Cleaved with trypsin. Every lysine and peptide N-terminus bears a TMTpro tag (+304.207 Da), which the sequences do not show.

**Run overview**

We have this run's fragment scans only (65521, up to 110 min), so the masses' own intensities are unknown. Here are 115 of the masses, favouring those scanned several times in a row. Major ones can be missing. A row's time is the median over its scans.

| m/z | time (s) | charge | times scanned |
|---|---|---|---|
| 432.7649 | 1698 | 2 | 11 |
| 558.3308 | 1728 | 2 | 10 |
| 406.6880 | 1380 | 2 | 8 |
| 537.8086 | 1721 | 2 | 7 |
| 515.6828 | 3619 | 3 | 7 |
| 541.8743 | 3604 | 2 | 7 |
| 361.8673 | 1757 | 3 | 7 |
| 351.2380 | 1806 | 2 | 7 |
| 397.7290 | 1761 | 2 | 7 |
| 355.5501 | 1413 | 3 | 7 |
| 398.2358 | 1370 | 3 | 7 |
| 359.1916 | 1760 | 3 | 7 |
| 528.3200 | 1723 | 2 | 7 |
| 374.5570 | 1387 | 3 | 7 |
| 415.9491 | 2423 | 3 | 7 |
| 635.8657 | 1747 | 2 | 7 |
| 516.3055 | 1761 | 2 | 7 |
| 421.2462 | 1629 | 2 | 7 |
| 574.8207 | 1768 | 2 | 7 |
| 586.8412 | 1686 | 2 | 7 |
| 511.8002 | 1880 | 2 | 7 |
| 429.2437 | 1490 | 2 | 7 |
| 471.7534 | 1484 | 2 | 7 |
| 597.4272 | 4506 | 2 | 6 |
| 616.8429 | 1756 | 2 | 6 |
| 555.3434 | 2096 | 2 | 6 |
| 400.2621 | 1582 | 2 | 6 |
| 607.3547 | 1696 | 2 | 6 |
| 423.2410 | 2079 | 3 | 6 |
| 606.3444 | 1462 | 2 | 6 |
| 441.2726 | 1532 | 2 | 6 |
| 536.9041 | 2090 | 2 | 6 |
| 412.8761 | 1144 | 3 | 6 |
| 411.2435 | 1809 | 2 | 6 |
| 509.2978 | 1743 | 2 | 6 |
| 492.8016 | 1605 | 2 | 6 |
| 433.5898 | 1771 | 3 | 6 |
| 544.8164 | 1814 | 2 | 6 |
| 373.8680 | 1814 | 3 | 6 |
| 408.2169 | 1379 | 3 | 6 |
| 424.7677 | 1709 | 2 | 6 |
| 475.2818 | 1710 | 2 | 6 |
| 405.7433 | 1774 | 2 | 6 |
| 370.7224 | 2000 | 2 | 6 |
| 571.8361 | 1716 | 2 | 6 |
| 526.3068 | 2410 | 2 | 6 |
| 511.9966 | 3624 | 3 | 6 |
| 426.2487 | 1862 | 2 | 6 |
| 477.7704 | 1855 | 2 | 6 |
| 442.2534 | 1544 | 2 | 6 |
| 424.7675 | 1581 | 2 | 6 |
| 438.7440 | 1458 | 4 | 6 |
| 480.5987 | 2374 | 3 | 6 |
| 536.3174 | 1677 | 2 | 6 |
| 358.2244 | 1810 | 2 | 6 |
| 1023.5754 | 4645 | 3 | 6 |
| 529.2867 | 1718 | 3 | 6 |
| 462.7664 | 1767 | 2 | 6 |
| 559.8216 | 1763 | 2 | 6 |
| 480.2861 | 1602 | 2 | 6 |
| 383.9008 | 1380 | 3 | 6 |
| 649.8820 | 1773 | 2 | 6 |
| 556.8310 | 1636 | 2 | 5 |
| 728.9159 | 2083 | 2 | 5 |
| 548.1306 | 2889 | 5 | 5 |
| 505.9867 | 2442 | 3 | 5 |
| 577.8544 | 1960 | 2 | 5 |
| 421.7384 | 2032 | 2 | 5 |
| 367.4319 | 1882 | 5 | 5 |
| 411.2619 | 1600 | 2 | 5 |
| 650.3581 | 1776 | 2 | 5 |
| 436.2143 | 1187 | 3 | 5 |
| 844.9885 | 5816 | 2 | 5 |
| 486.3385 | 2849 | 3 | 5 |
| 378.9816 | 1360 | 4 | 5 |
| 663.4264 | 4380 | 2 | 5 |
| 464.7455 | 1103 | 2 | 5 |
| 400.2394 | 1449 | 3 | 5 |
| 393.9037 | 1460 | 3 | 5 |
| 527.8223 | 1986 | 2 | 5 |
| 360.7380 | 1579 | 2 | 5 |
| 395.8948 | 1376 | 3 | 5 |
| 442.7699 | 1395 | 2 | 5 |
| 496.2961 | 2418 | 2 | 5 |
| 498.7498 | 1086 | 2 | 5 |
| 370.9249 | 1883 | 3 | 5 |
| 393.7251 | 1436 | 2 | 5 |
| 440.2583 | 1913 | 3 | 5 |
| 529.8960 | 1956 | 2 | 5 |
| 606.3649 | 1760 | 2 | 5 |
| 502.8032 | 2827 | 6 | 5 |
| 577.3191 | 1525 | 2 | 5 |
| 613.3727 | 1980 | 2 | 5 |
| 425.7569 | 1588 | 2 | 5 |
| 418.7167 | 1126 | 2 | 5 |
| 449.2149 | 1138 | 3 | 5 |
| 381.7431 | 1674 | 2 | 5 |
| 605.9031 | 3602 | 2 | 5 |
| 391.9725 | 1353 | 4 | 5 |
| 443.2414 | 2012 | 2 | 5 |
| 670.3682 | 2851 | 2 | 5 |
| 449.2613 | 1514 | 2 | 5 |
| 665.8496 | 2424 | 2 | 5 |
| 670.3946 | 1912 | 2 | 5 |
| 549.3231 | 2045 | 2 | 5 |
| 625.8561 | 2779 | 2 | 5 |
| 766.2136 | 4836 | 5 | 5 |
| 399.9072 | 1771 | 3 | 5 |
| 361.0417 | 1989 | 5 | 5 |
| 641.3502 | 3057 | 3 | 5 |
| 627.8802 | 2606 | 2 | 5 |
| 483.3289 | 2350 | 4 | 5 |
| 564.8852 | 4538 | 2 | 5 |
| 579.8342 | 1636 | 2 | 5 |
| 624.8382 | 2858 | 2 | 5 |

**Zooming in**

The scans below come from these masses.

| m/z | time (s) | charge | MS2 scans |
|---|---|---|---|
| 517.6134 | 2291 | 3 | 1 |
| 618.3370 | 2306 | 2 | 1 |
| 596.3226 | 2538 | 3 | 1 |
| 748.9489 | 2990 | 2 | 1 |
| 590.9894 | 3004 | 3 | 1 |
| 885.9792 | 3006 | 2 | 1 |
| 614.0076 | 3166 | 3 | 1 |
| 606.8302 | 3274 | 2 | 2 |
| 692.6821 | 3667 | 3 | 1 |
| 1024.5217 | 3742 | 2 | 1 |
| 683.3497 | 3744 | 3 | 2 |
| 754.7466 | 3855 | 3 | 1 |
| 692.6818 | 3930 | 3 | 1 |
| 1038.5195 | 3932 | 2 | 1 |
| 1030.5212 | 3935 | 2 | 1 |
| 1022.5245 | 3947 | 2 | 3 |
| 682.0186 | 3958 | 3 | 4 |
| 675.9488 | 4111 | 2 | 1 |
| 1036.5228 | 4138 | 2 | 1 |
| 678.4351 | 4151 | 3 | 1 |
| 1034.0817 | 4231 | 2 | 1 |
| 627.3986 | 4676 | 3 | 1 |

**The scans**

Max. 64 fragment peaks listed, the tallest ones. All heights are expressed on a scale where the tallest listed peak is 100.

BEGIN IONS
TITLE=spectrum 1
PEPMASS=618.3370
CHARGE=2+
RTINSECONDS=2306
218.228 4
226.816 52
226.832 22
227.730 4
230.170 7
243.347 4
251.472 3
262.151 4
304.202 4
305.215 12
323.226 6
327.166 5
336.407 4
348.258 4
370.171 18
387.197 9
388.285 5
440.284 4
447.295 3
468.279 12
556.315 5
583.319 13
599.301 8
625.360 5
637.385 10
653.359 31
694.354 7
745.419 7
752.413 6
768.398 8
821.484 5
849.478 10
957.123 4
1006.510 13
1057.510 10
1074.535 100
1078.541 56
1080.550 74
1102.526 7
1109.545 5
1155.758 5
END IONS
Peptide candidates:
  YGQPVPDR 0.85
Annotated peaks: 305.215 (whole tag), 370.171 (y3-17), 387.197 (y3), 440.284 (a1), 468.279 (b1), 583.319 (y5), 625.360 (a3), 653.359 (b3), 694.354 (y6-17), 768.398 (y7), 821.484 (a5), 849.478 (b5)

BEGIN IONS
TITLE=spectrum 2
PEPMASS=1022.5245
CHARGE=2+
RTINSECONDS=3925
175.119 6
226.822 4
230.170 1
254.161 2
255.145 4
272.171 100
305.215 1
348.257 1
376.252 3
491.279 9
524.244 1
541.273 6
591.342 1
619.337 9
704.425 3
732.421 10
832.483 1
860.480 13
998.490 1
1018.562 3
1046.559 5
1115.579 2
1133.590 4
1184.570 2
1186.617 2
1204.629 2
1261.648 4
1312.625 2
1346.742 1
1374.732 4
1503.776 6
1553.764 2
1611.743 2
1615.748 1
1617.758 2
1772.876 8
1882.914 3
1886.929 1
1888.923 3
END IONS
Peptide candidates:
  ADQIQWSAGIEPGDPR 0.99
Annotated peaks: 175.119 (y1), 254.161 (y2-18), 255.145 (y2-17), 272.171 (y2), 305.215 (whole tag), 348.257 (a1), 376.252 (b1), 491.279 (b2), 524.244 (y5-17), 541.273 (y5), 591.342 (a3), 619.337 (b3), 704.425 (a4), 732.421 (b4), 832.483 (a5), 860.480 (b5), 998.490 (y10), 1018.562 (a6), 1046.559 (b6), 1115.579 (b7-18), 1133.590 (b7), 1184.570 (y11), 1186.617 (b8-18), 1204.629 (b8), 1261.648 (b9), 1312.625 (y12), 1346.742 (a10), 1374.732 (b10), 1503.776 (b11), 1553.764 (y14), 1772.876 (b14)

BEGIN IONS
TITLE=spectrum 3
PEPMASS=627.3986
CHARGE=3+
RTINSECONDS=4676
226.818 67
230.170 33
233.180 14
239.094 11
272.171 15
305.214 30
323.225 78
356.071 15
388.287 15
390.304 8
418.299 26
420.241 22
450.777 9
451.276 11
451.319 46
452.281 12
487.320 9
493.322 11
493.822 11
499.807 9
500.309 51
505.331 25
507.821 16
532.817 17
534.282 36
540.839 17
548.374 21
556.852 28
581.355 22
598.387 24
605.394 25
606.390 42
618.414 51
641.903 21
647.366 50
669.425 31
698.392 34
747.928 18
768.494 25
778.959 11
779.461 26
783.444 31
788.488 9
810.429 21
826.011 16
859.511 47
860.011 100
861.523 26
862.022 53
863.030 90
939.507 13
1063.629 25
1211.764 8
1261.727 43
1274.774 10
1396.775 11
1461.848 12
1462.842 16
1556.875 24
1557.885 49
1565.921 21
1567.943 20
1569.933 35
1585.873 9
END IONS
Peptide candidates:
  FKDIVAFK 0.99
Annotated peaks: 305.214 (whole tag), 451.319 (y1), 452.281 (b1), 500.309 (b3^2), 556.852 (b4^2), 598.387 (y2), 606.390 (b5^2), 641.903 (b6^2), 669.425 (y3), 768.494 (y4), 1211.764 (b5)

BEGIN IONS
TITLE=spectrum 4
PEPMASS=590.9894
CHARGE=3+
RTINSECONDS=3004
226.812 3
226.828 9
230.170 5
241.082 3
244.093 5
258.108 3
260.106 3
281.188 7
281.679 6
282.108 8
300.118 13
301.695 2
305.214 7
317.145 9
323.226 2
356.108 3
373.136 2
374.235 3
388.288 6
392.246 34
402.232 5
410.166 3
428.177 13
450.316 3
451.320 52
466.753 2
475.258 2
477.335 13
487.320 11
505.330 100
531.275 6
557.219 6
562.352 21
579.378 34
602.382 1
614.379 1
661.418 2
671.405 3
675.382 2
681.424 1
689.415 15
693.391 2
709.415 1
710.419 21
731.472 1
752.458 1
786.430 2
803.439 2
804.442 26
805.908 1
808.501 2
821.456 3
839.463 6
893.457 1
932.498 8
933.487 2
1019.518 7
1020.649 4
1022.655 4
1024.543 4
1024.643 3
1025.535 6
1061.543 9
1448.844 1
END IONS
Peptide candidates:
  SIPSDQEMQK 0.99
Annotated peaks: 244.093 (int DQ), 258.108 (int QE), 260.106 (int MQ), 281.679 (y2-17^2), 282.108 (int PSD-18), 300.118 (int PSD), 305.214 (whole tag), 373.136 (int DQE), 392.246 (b1), 428.177 (int PSDQ), 451.320 (y1), 475.258 (y5-18^2), 477.335 (a2), 487.320 (b2-18), 505.330 (b2), 557.219 (int PSDQE), 562.352 (y2-17), 579.378 (y2), 602.382 (b3), 661.418 (a4), 671.405 (b4-18), 689.415 (b4), 693.391 (y3-17), 710.419 (y3), 786.430 (b5-18), 804.442 (b5), 821.456 (y4-18), 839.463 (y4), 932.498 (b6), 1061.543 (b7)

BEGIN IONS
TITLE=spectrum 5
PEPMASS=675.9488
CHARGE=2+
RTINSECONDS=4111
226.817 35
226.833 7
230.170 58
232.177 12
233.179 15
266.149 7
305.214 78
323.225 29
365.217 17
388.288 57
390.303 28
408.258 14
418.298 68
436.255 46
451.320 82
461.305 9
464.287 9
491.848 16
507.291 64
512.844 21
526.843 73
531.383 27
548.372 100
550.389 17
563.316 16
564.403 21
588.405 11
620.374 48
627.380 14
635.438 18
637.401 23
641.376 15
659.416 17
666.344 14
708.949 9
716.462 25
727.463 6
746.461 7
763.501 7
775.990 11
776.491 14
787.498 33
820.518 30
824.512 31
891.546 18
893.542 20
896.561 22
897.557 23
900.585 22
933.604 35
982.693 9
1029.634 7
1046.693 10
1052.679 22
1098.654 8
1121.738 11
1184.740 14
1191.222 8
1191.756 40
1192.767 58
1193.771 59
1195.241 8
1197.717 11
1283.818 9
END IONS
Peptide candidates:
  ILGQALK 0.65
  ILGQAIK 0.20
The I/L forms fit the peaks equally well.
Annotated peaks (first sequence): 305.214 (whole tag), 390.303 (a1), 418.298 (b1), 451.320 (y1), 531.383 (b2), 564.403 (y2), 588.405 (b3), 635.438 (y3), 716.462 (b4), 763.501 (y4), 787.498 (b5), 820.518 (y5), 900.585 (b6), 933.604 (y6)

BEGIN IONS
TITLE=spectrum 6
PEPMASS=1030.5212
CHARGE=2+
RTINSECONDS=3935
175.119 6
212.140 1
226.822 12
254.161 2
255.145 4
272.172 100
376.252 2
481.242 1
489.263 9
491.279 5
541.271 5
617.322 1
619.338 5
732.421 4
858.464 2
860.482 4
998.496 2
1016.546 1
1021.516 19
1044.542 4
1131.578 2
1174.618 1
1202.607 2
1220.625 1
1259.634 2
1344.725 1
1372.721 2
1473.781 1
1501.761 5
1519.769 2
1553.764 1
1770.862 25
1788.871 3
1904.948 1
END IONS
Compared with scan 2, the neutral mass is about 15.99 Da heavier. The peaks in common include that scan's b2, b3, b4, b5, y1, y2, y5 and y10. Moved by the same mass: that scan's b8 to 1220.625, b11 to 1519.769, b14 to 1788.871.
Peptide candidates:
  ADQIQW(+15.99)SAGIEPGDPR 0.90
Annotated peaks: 175.119 (y1), 254.161 (y2-18), 255.145 (y2-17), 272.172 (y2), 376.252 (b1), 491.279 (b2), 541.271 (y5), 619.338 (b3), 732.421 (b4), 860.482 (b5), 998.496 (y10), 1021.516 (precursor-18^2), 1044.542 (b6-18), 1131.578 (b7-18), 1202.607 (b8-18), 1220.625 (b8), 1259.634 (b9-18), 1372.721 (b10-18), 1501.761 (b11-18), 1519.769 (b11), 1770.862 (b14-18), 1788.871 (b14)

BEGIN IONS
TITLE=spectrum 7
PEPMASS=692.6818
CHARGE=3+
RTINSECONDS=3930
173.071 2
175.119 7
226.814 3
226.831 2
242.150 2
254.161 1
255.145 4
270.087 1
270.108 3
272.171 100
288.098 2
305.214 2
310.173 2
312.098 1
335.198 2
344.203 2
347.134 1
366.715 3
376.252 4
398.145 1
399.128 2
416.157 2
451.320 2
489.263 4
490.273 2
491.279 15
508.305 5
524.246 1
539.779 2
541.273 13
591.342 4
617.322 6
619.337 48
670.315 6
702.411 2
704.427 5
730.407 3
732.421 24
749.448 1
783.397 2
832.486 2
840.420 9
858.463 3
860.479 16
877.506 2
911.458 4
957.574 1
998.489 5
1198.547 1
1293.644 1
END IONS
Compared with scan 2, this peptide measures about 31.99 Da heavier. Recurring here: that scan's b2, b3, b4, b5, y1, y2, y5 and y10. Moved by the same mass: scan 2's b9 to 1293.644.
Peptide candidates:
  ADQIQW(+31.99)SAGIEPGDPR 0.90
Annotated peaks: 175.119 (y1), 242.150 (int QI), 254.161 (y2-18), 255.145 (y2-17), 270.108 (int PGD), 272.171 (y2), 305.214 (whole tag), 347.134 (int QW(+31.99)), 376.252 (b1), 491.279 (b2), 524.246 (y5-17), 541.273 (y5), 591.342 (a3), 619.337 (b3), 670.315 (y6), 704.427 (a4), 732.421 (b4), 783.397 (y7), 832.486 (a5), 840.420 (y8), 860.479 (b5), 911.458 (y9), 998.489 (y10), 1198.547 (y11-18), 1293.644 (b9)

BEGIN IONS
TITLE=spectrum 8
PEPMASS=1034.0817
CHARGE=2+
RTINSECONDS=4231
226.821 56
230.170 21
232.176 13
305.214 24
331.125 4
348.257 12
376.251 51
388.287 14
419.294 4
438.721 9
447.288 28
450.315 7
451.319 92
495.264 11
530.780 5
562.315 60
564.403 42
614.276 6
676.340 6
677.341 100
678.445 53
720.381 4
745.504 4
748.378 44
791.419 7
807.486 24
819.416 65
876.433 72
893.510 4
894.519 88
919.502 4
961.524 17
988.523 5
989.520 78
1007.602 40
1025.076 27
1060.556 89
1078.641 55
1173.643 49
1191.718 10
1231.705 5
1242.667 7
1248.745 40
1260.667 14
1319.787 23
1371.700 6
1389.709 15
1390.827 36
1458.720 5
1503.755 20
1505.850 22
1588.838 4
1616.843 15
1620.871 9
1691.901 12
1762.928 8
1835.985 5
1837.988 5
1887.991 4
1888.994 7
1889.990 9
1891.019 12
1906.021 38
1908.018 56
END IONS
Peptide candidates:
  AADDAAGLAISENLK 0.99
Annotated peaks: 305.214 (whole tag), 331.125 (int SEN), 348.257 (a1), 376.251 (b1), 419.294 (a2), 447.288 (b2), 451.319 (y1), 562.315 (b3), 564.403 (y2), 677.341 (b4), 678.445 (y3), 720.381 (a5), 748.378 (b5), 791.419 (a6), 807.486 (y4), 819.416 (b6), 876.433 (b7), 894.519 (y5), 961.524 (a8), 989.520 (b8), 1007.602 (y6), 1025.076 (precursor-18^2), 1060.556 (b9), 1078.641 (y7), 1173.643 (b10), 1191.718 (y8), 1242.667 (b11-18), 1248.745 (y9), 1260.667 (b11), 1319.787 (y10), 1371.700 (b12-18), 1389.709 (b12), 1390.827 (y11), 1503.755 (b13), 1505.850 (y12), 1588.838 (a14), 1616.843 (b14), 1620.871 (y13), 1691.901 (y14)

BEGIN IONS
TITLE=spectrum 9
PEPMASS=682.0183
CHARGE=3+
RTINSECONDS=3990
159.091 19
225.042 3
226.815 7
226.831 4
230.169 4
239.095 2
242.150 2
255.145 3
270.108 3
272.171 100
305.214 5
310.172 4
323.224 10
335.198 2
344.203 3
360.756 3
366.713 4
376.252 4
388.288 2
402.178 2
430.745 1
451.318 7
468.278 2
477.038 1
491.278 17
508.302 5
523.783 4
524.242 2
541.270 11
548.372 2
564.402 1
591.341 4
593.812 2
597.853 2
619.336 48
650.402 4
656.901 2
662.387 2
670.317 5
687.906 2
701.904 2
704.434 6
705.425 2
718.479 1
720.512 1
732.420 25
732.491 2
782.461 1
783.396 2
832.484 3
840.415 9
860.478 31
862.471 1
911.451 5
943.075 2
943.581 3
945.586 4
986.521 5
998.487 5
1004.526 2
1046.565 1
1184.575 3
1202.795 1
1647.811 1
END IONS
Peptide candidates:
  ADQIQWASGIEPGDPR 0.50
  ADQIQWSAGIEPGDPR 0.35
More than one sequence is compatible with the scan.
Annotated peaks (first sequence): 159.091 (imm W), 242.150 (int QI), 255.145 (y2-17), 270.108 (int PGD), 272.171 (y2), 305.214 (whole tag), 376.252 (b1), 402.178 (int WASG), 491.278 (b2), 524.242 (y5-17), 541.270 (y5), 591.341 (a3), 619.336 (b3), 670.317 (y6), 732.420 (b4), 783.396 (y7), 832.484 (a5), 840.415 (y8), 860.478 (b5), 998.487 (y10), 1046.565 (b6), 1184.575 (y11)

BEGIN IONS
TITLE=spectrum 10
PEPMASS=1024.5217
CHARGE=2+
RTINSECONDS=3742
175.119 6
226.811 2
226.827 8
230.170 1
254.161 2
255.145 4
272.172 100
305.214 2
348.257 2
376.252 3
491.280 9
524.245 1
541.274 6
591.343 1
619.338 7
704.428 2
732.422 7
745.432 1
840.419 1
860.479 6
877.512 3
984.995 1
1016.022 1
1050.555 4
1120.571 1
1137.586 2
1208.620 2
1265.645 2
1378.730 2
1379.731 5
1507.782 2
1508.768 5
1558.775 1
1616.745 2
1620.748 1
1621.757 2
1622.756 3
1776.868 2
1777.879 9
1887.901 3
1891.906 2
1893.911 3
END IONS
Compared with scan 2, the neutral mass is about 3.99 Da heavier. The peaks in common include that scan's b1, b2, b3, b4, b5, y1, y2 and y5. Shifted by that mass: that scan's b6 to 1050.555, b7 to 1137.586, b8 to 1208.620, b9 to 1265.645, b10 to 1378.730.
Peptide candidates:
  ADQIQW(+3.99)SAGIEPGDPR 0.90
Annotated peaks: 175.119 (y1), 254.161 (y2-18), 255.145 (y2-17), 272.172 (y2), 305.214 (whole tag), 348.257 (a1), 376.252 (b1), 491.280 (b2), 524.245 (y5-17), 541.274 (y5), 591.343 (a3), 619.338 (b3), 704.428 (a4), 732.422 (b4), 840.419 (y8), 860.479 (b5), 1050.555 (b6), 1137.586 (b7), 1208.620 (b8), 1265.645 (b9), 1378.730 (b10), 1507.782 (b11), 1776.868 (b14)

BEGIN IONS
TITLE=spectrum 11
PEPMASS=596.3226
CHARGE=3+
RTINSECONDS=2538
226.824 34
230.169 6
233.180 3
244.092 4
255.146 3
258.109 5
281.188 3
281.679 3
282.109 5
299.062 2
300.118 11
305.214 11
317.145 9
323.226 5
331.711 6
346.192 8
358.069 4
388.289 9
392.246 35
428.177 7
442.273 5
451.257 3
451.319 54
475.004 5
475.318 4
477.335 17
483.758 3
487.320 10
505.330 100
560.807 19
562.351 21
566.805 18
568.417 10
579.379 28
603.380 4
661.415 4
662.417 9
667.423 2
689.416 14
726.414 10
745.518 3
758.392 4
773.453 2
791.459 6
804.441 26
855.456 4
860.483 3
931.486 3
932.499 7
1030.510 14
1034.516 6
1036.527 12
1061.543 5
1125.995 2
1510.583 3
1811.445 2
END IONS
Compared with scan 4, this peptide measures about 16.00 Da heavier. Shared peaks include that scan's b1, b2, b4, b5, b6, b7, y1 and y2. Moved by the same mass: scan 4's y3 to 726.414, y4 to 855.456.
Peptide candidates:
  SIPSDQEM(+15.99)QK 0.99
Annotated peaks: 244.092 (int DQ), 258.109 (int QE), 281.679 (y2-17^2), 282.109 (int PSD-18), 300.118 (int PSD), 305.214 (whole tag), 392.246 (b1), 428.177 (int PSDQ), 451.319 (y1), 477.335 (a2), 487.320 (b2-18), 505.330 (b2), 562.351 (y2-17), 579.379 (y2), 661.415 (a4), 662.417 (y3-64), 689.416 (b4), 726.414 (y3), 791.459 (y4-64), 804.441 (b5), 855.456 (y4), 932.499 (b6), 1061.543 (b7)

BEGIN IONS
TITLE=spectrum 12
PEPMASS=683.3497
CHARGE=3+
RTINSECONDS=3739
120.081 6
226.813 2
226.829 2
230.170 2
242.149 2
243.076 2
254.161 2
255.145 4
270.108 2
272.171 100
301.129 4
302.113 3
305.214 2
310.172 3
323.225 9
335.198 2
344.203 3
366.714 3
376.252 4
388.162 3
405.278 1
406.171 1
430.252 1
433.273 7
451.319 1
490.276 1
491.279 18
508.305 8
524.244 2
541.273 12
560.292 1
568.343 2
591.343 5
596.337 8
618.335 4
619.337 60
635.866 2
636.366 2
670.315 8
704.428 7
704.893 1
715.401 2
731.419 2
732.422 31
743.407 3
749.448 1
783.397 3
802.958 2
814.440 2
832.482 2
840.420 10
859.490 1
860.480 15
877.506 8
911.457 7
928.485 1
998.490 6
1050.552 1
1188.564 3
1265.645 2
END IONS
Same neutral mass as scan 10, in a different charge state and at about the same time. The peaks in common include that scan's b3, b4, b5, b6, b9, y2, y5 and y8.
Peptide candidates:
  ADQIQW(+3.99)SAGIEPGDPR 0.90
Annotated peaks: 242.149 (int QI), 254.161 (y2-18), 255.145 (y2-17), 270.108 (int PGD), 272.171 (y2), 305.214 (whole tag), 376.252 (b1), 388.162 (int QW(+3.99)S-18), 406.171 (int QW(+3.99)S), 491.279 (b2), 524.244 (y5-17), 541.273 (y5), 591.343 (a3), 619.337 (b3), 670.315 (y6), 704.428 (a4), 715.401 (b4-17), 732.422 (b4), 783.397 (y7), 832.482 (a5), 840.420 (y8), 860.480 (b5), 911.457 (y9), 998.490 (y10), 1050.552 (b6), 1188.564 (y11), 1265.645 (b9)

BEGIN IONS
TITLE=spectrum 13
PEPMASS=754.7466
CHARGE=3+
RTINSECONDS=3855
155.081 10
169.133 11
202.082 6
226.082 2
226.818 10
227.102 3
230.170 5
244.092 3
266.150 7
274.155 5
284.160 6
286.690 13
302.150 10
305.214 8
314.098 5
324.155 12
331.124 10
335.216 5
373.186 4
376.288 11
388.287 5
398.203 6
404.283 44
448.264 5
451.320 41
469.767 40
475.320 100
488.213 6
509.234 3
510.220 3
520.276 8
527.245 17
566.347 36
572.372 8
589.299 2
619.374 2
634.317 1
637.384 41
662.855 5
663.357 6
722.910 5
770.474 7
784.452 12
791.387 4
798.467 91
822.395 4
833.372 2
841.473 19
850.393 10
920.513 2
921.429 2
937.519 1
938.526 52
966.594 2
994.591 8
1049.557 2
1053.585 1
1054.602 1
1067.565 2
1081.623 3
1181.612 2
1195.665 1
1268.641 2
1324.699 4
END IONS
Peptide candidates:
  VAPPEPVSNEPGFADK 0.99
Annotated peaks: 155.081 (int PG), 202.082 (int SN), 226.082 (int NE-18), 227.102 (int PE), 244.092 (int NE), 266.150 (int APP), 284.160 (int PVS), 302.150 (int PGF), 305.214 (whole tag), 324.155 (int PPE), 331.124 (int SNE), 373.186 (int PGFA), 376.288 (a1), 398.203 (int PVSN), 404.283 (b1), 451.320 (y1), 469.767 (y6^2), 475.320 (b2), 488.213 (int PGFAD), 520.276 (int PPEPV), 527.245 (int PVSNE), 566.347 (y2), 572.372 (b3), 619.374 (y3-18), 637.384 (y3), 770.474 (a5), 784.452 (y4), 798.467 (b5), 841.473 (y5), 920.513 (y6-18), 938.526 (y6), 966.594 (a7), 994.591 (b7), 1049.557 (y7-18), 1067.565 (y7), 1081.623 (b8), 1181.612 (y8), 1195.665 (b9), 1268.641 (y9), 1324.699 (b10)

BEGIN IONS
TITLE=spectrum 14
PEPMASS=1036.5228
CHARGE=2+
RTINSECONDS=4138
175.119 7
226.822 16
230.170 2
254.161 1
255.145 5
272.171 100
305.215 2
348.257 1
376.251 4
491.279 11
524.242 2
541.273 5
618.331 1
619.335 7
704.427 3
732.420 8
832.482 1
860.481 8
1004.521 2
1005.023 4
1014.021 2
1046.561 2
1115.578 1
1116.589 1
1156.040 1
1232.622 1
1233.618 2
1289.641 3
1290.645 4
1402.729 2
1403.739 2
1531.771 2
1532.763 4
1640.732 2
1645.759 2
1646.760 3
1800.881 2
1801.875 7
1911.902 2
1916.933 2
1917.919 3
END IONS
Compared with scan 2, the neutral mass is about 28.00 Da heavier. The peaks in common include that scan's b2, b3, b4, b5, b6, y1, y2 and y5. Moved by the same mass: scan 2's b8 to 1232.622, b9 to 1289.641, b10 to 1402.729, b11 to 1531.771, b14 to 1800.881.
Peptide candidates:
  ADQIQWS(+27.99)AGIEPGDPR 0.70
Annotated peaks: 175.119 (y1), 254.161 (y2-18), 255.145 (y2-17), 272.171 (y2), 305.215 (whole tag), 348.257 (a1), 376.251 (b1), 491.279 (b2), 524.242 (y5-17), 541.273 (y5), 619.335 (b3), 704.427 (a4), 732.420 (b4), 832.482 (a5), 860.481 (b5), 1046.561 (b6), 1232.622 (b8), 1233.618 (b8 isotope), 1289.641 (b9), 1290.645 (b9 isotope), 1402.729 (b10), 1403.739 (b10 isotope), 1531.771 (b11), 1800.881 (b14)

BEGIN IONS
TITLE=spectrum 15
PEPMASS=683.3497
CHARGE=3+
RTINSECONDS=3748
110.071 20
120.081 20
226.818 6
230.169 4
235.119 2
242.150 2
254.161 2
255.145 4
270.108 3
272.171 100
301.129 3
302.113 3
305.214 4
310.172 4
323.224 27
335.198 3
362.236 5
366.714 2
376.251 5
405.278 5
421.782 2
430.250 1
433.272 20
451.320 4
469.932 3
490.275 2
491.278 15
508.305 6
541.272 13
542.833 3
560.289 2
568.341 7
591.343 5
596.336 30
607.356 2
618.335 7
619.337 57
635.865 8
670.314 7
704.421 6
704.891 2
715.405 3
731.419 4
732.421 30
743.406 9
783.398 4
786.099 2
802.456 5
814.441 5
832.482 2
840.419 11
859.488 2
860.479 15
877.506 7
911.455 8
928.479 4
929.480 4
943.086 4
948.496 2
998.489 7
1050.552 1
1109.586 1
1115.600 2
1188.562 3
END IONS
The same precursor as scan 12 and at about the same time. The peaks in common include that scan's y2, y5, y6, y7, y8, y9, y10 and y11.
Peptide candidates:
  ADQIQW(+3.99)SAGIEPGDPR 0.90
Annotated peaks: 242.150 (int QI), 254.161 (y2-18), 255.145 (y2-17), 270.108 (int PGD), 272.171 (y2), 305.214 (whole tag), 376.251 (b1), 491.278 (b2), 541.272 (y5), 591.343 (a3), 619.337 (b3), 670.314 (y6), 704.421 (a4), 732.421 (b4), 783.398 (y7), 832.482 (a5), 840.419 (y8), 860.479 (b5), 911.455 (y9), 998.489 (y10), 1050.552 (b6), 1188.562 (y11)

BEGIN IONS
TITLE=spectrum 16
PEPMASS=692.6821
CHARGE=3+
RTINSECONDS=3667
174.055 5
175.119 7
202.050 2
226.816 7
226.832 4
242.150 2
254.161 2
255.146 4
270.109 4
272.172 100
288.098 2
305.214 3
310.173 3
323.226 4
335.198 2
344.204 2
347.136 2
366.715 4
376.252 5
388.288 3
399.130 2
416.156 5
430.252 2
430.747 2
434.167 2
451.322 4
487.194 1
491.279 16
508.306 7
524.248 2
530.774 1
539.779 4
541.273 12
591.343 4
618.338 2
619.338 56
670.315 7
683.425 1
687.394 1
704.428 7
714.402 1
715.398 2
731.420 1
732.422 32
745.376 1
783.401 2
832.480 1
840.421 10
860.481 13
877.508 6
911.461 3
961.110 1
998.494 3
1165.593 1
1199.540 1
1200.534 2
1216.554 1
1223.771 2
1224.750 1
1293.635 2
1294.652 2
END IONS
The same precursor as scan 7, but 4 min earlier. Recurring here: that scan's y1, y2, y5, y6, y7, y8, y9 and y10.
Peptide candidates:
  ADQIQW(+31.99)SAGIEPGDPR 0.90
Annotated peaks: 175.119 (y1), 242.150 (int QI), 254.161 (y2-18), 255.146 (y2-17), 270.109 (int PGD), 272.172 (y2), 305.214 (whole tag), 347.136 (int QW(+31.99)), 376.252 (b1), 416.156 (int QW(+31.99)S-18), 434.167 (int QW(+31.99)S), 491.279 (b2), 524.248 (y5-17), 541.273 (y5), 591.343 (a3), 619.338 (b3), 670.315 (y6), 704.428 (a4), 715.398 (b4-17), 732.422 (b4), 783.401 (y7), 832.480 (a5), 840.421 (y8), 860.481 (b5), 911.461 (y9), 998.494 (y10), 1165.593 (b7), 1199.540 (y11-17), 1200.534 (y11-17 isotope), 1216.554 (y11), 1293.635 (b9)

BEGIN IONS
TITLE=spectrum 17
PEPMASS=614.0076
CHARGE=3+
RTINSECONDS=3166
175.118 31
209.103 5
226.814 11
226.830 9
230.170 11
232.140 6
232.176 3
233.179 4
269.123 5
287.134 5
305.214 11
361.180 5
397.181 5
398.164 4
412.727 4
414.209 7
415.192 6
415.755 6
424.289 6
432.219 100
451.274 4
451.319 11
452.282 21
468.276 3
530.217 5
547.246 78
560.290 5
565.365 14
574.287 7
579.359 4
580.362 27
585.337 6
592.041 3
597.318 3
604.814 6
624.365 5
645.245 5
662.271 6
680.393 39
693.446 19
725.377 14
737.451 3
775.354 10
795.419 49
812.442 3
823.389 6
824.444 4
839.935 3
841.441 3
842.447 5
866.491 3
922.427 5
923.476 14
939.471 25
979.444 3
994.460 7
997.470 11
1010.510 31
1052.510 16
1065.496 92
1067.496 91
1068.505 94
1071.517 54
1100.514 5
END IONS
Peptide candidates:
  YEGAVDAHIEK 0.99
Annotated peaks: 305.214 (whole tag), 415.755 (y4^2), 451.274 (y5^2), 451.319 (y1), 468.276 (b1), 574.287 (b8^2), 580.362 (y2), 597.318 (b2), 693.446 (y3), 725.377 (b4), 824.444 (b5), 939.471 (b6), 1010.510 (b7)
Likely co-fragmented peptide: FLDDQER (2+, m/z 613.82): 175.118 (y1), 432.219 (y3), 547.246 (y4), 565.365 (b2), 662.271 (y5), 680.393 (b3), 775.354 (y6), 795.419 (b4), 923.476 (b5)

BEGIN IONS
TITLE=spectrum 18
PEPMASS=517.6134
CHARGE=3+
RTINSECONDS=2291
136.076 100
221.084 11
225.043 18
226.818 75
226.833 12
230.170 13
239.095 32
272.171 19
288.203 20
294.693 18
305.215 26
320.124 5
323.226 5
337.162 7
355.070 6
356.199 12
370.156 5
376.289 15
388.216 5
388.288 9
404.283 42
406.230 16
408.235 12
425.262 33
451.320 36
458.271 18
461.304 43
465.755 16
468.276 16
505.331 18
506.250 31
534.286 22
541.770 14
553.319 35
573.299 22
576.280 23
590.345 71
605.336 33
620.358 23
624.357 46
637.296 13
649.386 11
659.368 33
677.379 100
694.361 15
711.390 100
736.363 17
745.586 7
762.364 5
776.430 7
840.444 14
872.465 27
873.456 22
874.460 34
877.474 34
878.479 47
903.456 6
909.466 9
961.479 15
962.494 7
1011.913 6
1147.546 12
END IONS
Peptide candidates:
  VGESYSAQHIR 0.99
Annotated peaks: 136.076 (imm Y), 288.203 (y2), 305.215 (whole tag), 337.162 (int AQH), 356.199 (y6^2), 376.289 (a1), 404.283 (b1), 408.235 (y3-17), 425.262 (y3), 461.304 (b2), 553.319 (y4), 590.345 (b3), 624.357 (y5), 649.386 (a4), 659.368 (b4-18), 677.379 (b4), 694.361 (y6-17), 711.390 (y6), 840.444 (b5), 874.460 (y7), 909.466 (b6-18), 961.479 (y8), 1147.546 (y10)

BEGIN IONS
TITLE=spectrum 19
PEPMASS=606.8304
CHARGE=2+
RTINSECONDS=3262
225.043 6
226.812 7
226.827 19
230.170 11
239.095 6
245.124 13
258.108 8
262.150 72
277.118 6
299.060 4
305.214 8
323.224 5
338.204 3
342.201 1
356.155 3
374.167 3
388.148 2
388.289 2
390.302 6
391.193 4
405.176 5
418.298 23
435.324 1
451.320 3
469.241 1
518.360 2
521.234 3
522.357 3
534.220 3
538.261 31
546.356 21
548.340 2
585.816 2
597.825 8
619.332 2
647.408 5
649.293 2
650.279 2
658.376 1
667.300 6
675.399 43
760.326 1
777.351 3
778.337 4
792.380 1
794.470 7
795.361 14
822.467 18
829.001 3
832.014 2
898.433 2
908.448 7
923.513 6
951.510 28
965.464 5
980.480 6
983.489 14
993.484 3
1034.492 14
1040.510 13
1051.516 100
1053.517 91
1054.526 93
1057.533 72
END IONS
Peptide candidates:
  LQEFESR 0.99
Annotated peaks: 245.124 (y2-17), 262.150 (y2), 305.214 (whole tag), 374.167 (y3-17), 390.302 (a1), 391.193 (y3), 405.176 (int QEF), 418.298 (b1), 518.360 (a2), 521.234 (y4-17), 534.220 (int QEFE), 538.261 (y4), 546.356 (b2), 597.825 (precursor-18^2), 647.408 (a3), 649.293 (y5-18), 650.279 (y5-17), 658.376 (b3-17), 667.300 (y5), 675.399 (b3), 777.351 (y6-18), 778.337 (y6-17), 794.470 (a4), 795.361 (y6), 822.467 (b4), 923.513 (a5), 951.510 (b5)

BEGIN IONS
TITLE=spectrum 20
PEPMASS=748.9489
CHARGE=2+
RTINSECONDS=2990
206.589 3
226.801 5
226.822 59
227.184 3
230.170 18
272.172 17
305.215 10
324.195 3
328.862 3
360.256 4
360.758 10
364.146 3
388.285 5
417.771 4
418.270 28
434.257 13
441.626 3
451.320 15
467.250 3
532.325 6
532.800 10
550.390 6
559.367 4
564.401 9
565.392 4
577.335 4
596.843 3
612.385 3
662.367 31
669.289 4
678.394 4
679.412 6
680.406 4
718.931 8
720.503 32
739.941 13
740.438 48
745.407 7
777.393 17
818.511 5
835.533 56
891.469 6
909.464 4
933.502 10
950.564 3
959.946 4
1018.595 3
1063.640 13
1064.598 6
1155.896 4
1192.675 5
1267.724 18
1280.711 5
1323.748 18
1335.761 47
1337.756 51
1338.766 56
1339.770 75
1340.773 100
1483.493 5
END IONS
Peptide candidates:
  ELDDRLK 0.90
Annotated peaks: 305.215 (whole tag), 418.270 (y4^2), 434.257 (b1), 451.320 (y1), 467.250 (b5^2), 532.325 (y6^2), 564.401 (y2), 662.367 (b3), 720.503 (y3), 739.941 (precursor-18^2), 740.438 (precursor-17^2), 777.393 (b4), 818.511 (y4-17), 835.533 (y4), 933.502 (b5), 950.564 (y5), 1063.640 (y6)

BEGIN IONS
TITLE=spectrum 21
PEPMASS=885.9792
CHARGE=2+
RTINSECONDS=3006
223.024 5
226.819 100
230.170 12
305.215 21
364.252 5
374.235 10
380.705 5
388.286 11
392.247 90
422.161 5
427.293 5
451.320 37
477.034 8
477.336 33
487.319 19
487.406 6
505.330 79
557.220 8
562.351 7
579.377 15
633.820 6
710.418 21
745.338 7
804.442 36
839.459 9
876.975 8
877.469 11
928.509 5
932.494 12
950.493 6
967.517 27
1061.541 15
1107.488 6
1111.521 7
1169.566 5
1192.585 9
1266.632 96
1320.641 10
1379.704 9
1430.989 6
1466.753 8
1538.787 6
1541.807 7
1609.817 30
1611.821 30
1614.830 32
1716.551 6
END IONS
Same neutral mass as scan 4, in a different charge state and at about the same time. Recurring here: that scan's b2, b5, b6, b7, y1, y2, y3 and y4.
Peptide candidates:
  SIPSDQEMQK 0.99
Annotated peaks: 305.215 (whole tag), 364.252 (a1), 392.247 (b1), 451.320 (y1), 477.336 (a2), 487.319 (b2-18), 505.330 (b2), 557.220 (int PSDQE), 562.351 (y2-17), 579.377 (y2), 633.820 (y8^2), 710.418 (y3), 804.442 (b5), 839.459 (y4), 876.975 (precursor-18^2), 877.469 (precursor-17^2), 932.494 (b6), 950.493 (y5-17), 967.517 (y5), 1061.541 (b7), 1169.566 (y7), 1192.585 (b8), 1266.632 (y8), 1320.641 (b9), 1379.704 (y9)

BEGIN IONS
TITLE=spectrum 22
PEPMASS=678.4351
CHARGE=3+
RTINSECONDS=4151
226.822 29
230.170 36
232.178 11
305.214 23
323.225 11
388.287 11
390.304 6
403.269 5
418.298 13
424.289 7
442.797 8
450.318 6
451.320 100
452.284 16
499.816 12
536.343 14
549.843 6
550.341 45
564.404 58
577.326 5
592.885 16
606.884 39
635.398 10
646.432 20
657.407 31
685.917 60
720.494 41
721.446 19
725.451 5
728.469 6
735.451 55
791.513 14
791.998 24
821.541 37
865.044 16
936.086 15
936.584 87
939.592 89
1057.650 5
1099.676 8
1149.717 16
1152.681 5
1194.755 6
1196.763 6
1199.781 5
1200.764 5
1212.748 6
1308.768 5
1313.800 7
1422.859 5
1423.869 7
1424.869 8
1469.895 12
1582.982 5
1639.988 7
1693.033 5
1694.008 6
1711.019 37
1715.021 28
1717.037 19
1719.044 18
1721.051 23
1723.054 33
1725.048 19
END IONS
Peptide candidates:
  FKGGTLTGVIK 0.99
Annotated peaks: 305.214 (whole tag), 424.289 (a1), 442.797 (b2^2), 451.320 (y1), 452.284 (b1), 499.816 (b4^2), 550.341 (b5^2), 564.404 (y2), 606.884 (b6^2), 657.407 (b7^2), 685.917 (b8^2), 720.494 (y4), 735.451 (b9^2), 791.513 (y10^2), 791.998 (b10^2), 821.541 (y5), 1099.676 (b5), 1149.717 (y9), 1194.755 (b6-18), 1313.800 (b7), 1469.895 (b9), 1582.982 (b10)

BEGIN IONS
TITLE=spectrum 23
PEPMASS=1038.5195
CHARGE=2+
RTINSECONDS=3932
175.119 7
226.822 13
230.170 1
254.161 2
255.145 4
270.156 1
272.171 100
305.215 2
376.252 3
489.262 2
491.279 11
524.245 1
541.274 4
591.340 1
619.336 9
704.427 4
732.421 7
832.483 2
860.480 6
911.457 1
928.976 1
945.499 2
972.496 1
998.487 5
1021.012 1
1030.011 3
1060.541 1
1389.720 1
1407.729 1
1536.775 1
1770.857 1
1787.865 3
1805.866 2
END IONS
Same neutral mass as scan 16, at another charge, but 4 min later. Recurring here: that scan's b3, b4, b5, y1, y2, y5, y9 and y10.
Peptide candidates:
  ADQIQW(+31.99)SAGIEPGDPR 0.90
Annotated peaks: 175.119 (y1), 254.161 (y2-18), 255.145 (y2-17), 272.171 (y2), 305.215 (whole tag), 376.252 (b1), 491.279 (b2), 524.245 (y5-17), 541.274 (y5), 591.340 (a3), 619.336 (b3), 704.427 (a4), 732.421 (b4), 832.483 (a5), 860.480 (b5), 911.457 (y9), 998.487 (y10), 1030.011 (precursor-17^2), 1060.541 (b6-18)

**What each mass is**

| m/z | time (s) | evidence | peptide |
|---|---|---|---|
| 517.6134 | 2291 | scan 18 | VGESYSAQHIR |
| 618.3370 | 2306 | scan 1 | YGQPVPDR |
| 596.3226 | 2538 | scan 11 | SIPSDQEM(+15.99)QK |
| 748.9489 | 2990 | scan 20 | ELDDRLK |
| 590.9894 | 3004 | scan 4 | SIPSDQEMQK |
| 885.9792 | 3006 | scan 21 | SIPSDQEMQK |
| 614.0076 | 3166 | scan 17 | YEGAVDAHIEK |
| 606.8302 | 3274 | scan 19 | LQEFESR |
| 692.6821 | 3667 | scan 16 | ADQIQW(+31.99)SAGIEPGDPR |
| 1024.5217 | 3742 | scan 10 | ADQIQW(+3.99)SAGIEPGDPR |
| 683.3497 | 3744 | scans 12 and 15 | ADQIQW(+3.99)SAGIEPGDPR |
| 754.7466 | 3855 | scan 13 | VAPPEPVSNEPGFADK |
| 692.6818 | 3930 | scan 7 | ADQIQW(+31.99)SAGIEPGDPR |
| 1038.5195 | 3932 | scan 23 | ADQIQW(+31.99)SAGIEPGDPR |
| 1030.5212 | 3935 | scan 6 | ADQIQW(+15.99)SAGIEPGDPR |
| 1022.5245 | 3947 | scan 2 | ADQIQWSAGIEPGDPR |
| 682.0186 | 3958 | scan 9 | ADQIQWASGIEPGDPR (uncertain) |
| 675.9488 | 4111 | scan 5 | ILGQALK (I or L uncertain) |
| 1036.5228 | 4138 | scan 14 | ADQIQWS(+27.99)AGIEPGDPR (uncertain) |
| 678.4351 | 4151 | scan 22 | FKGGTLTGVIK |
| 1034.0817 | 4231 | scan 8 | AADDAAGLAISENLK |
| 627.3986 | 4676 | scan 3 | FKDIVAFK |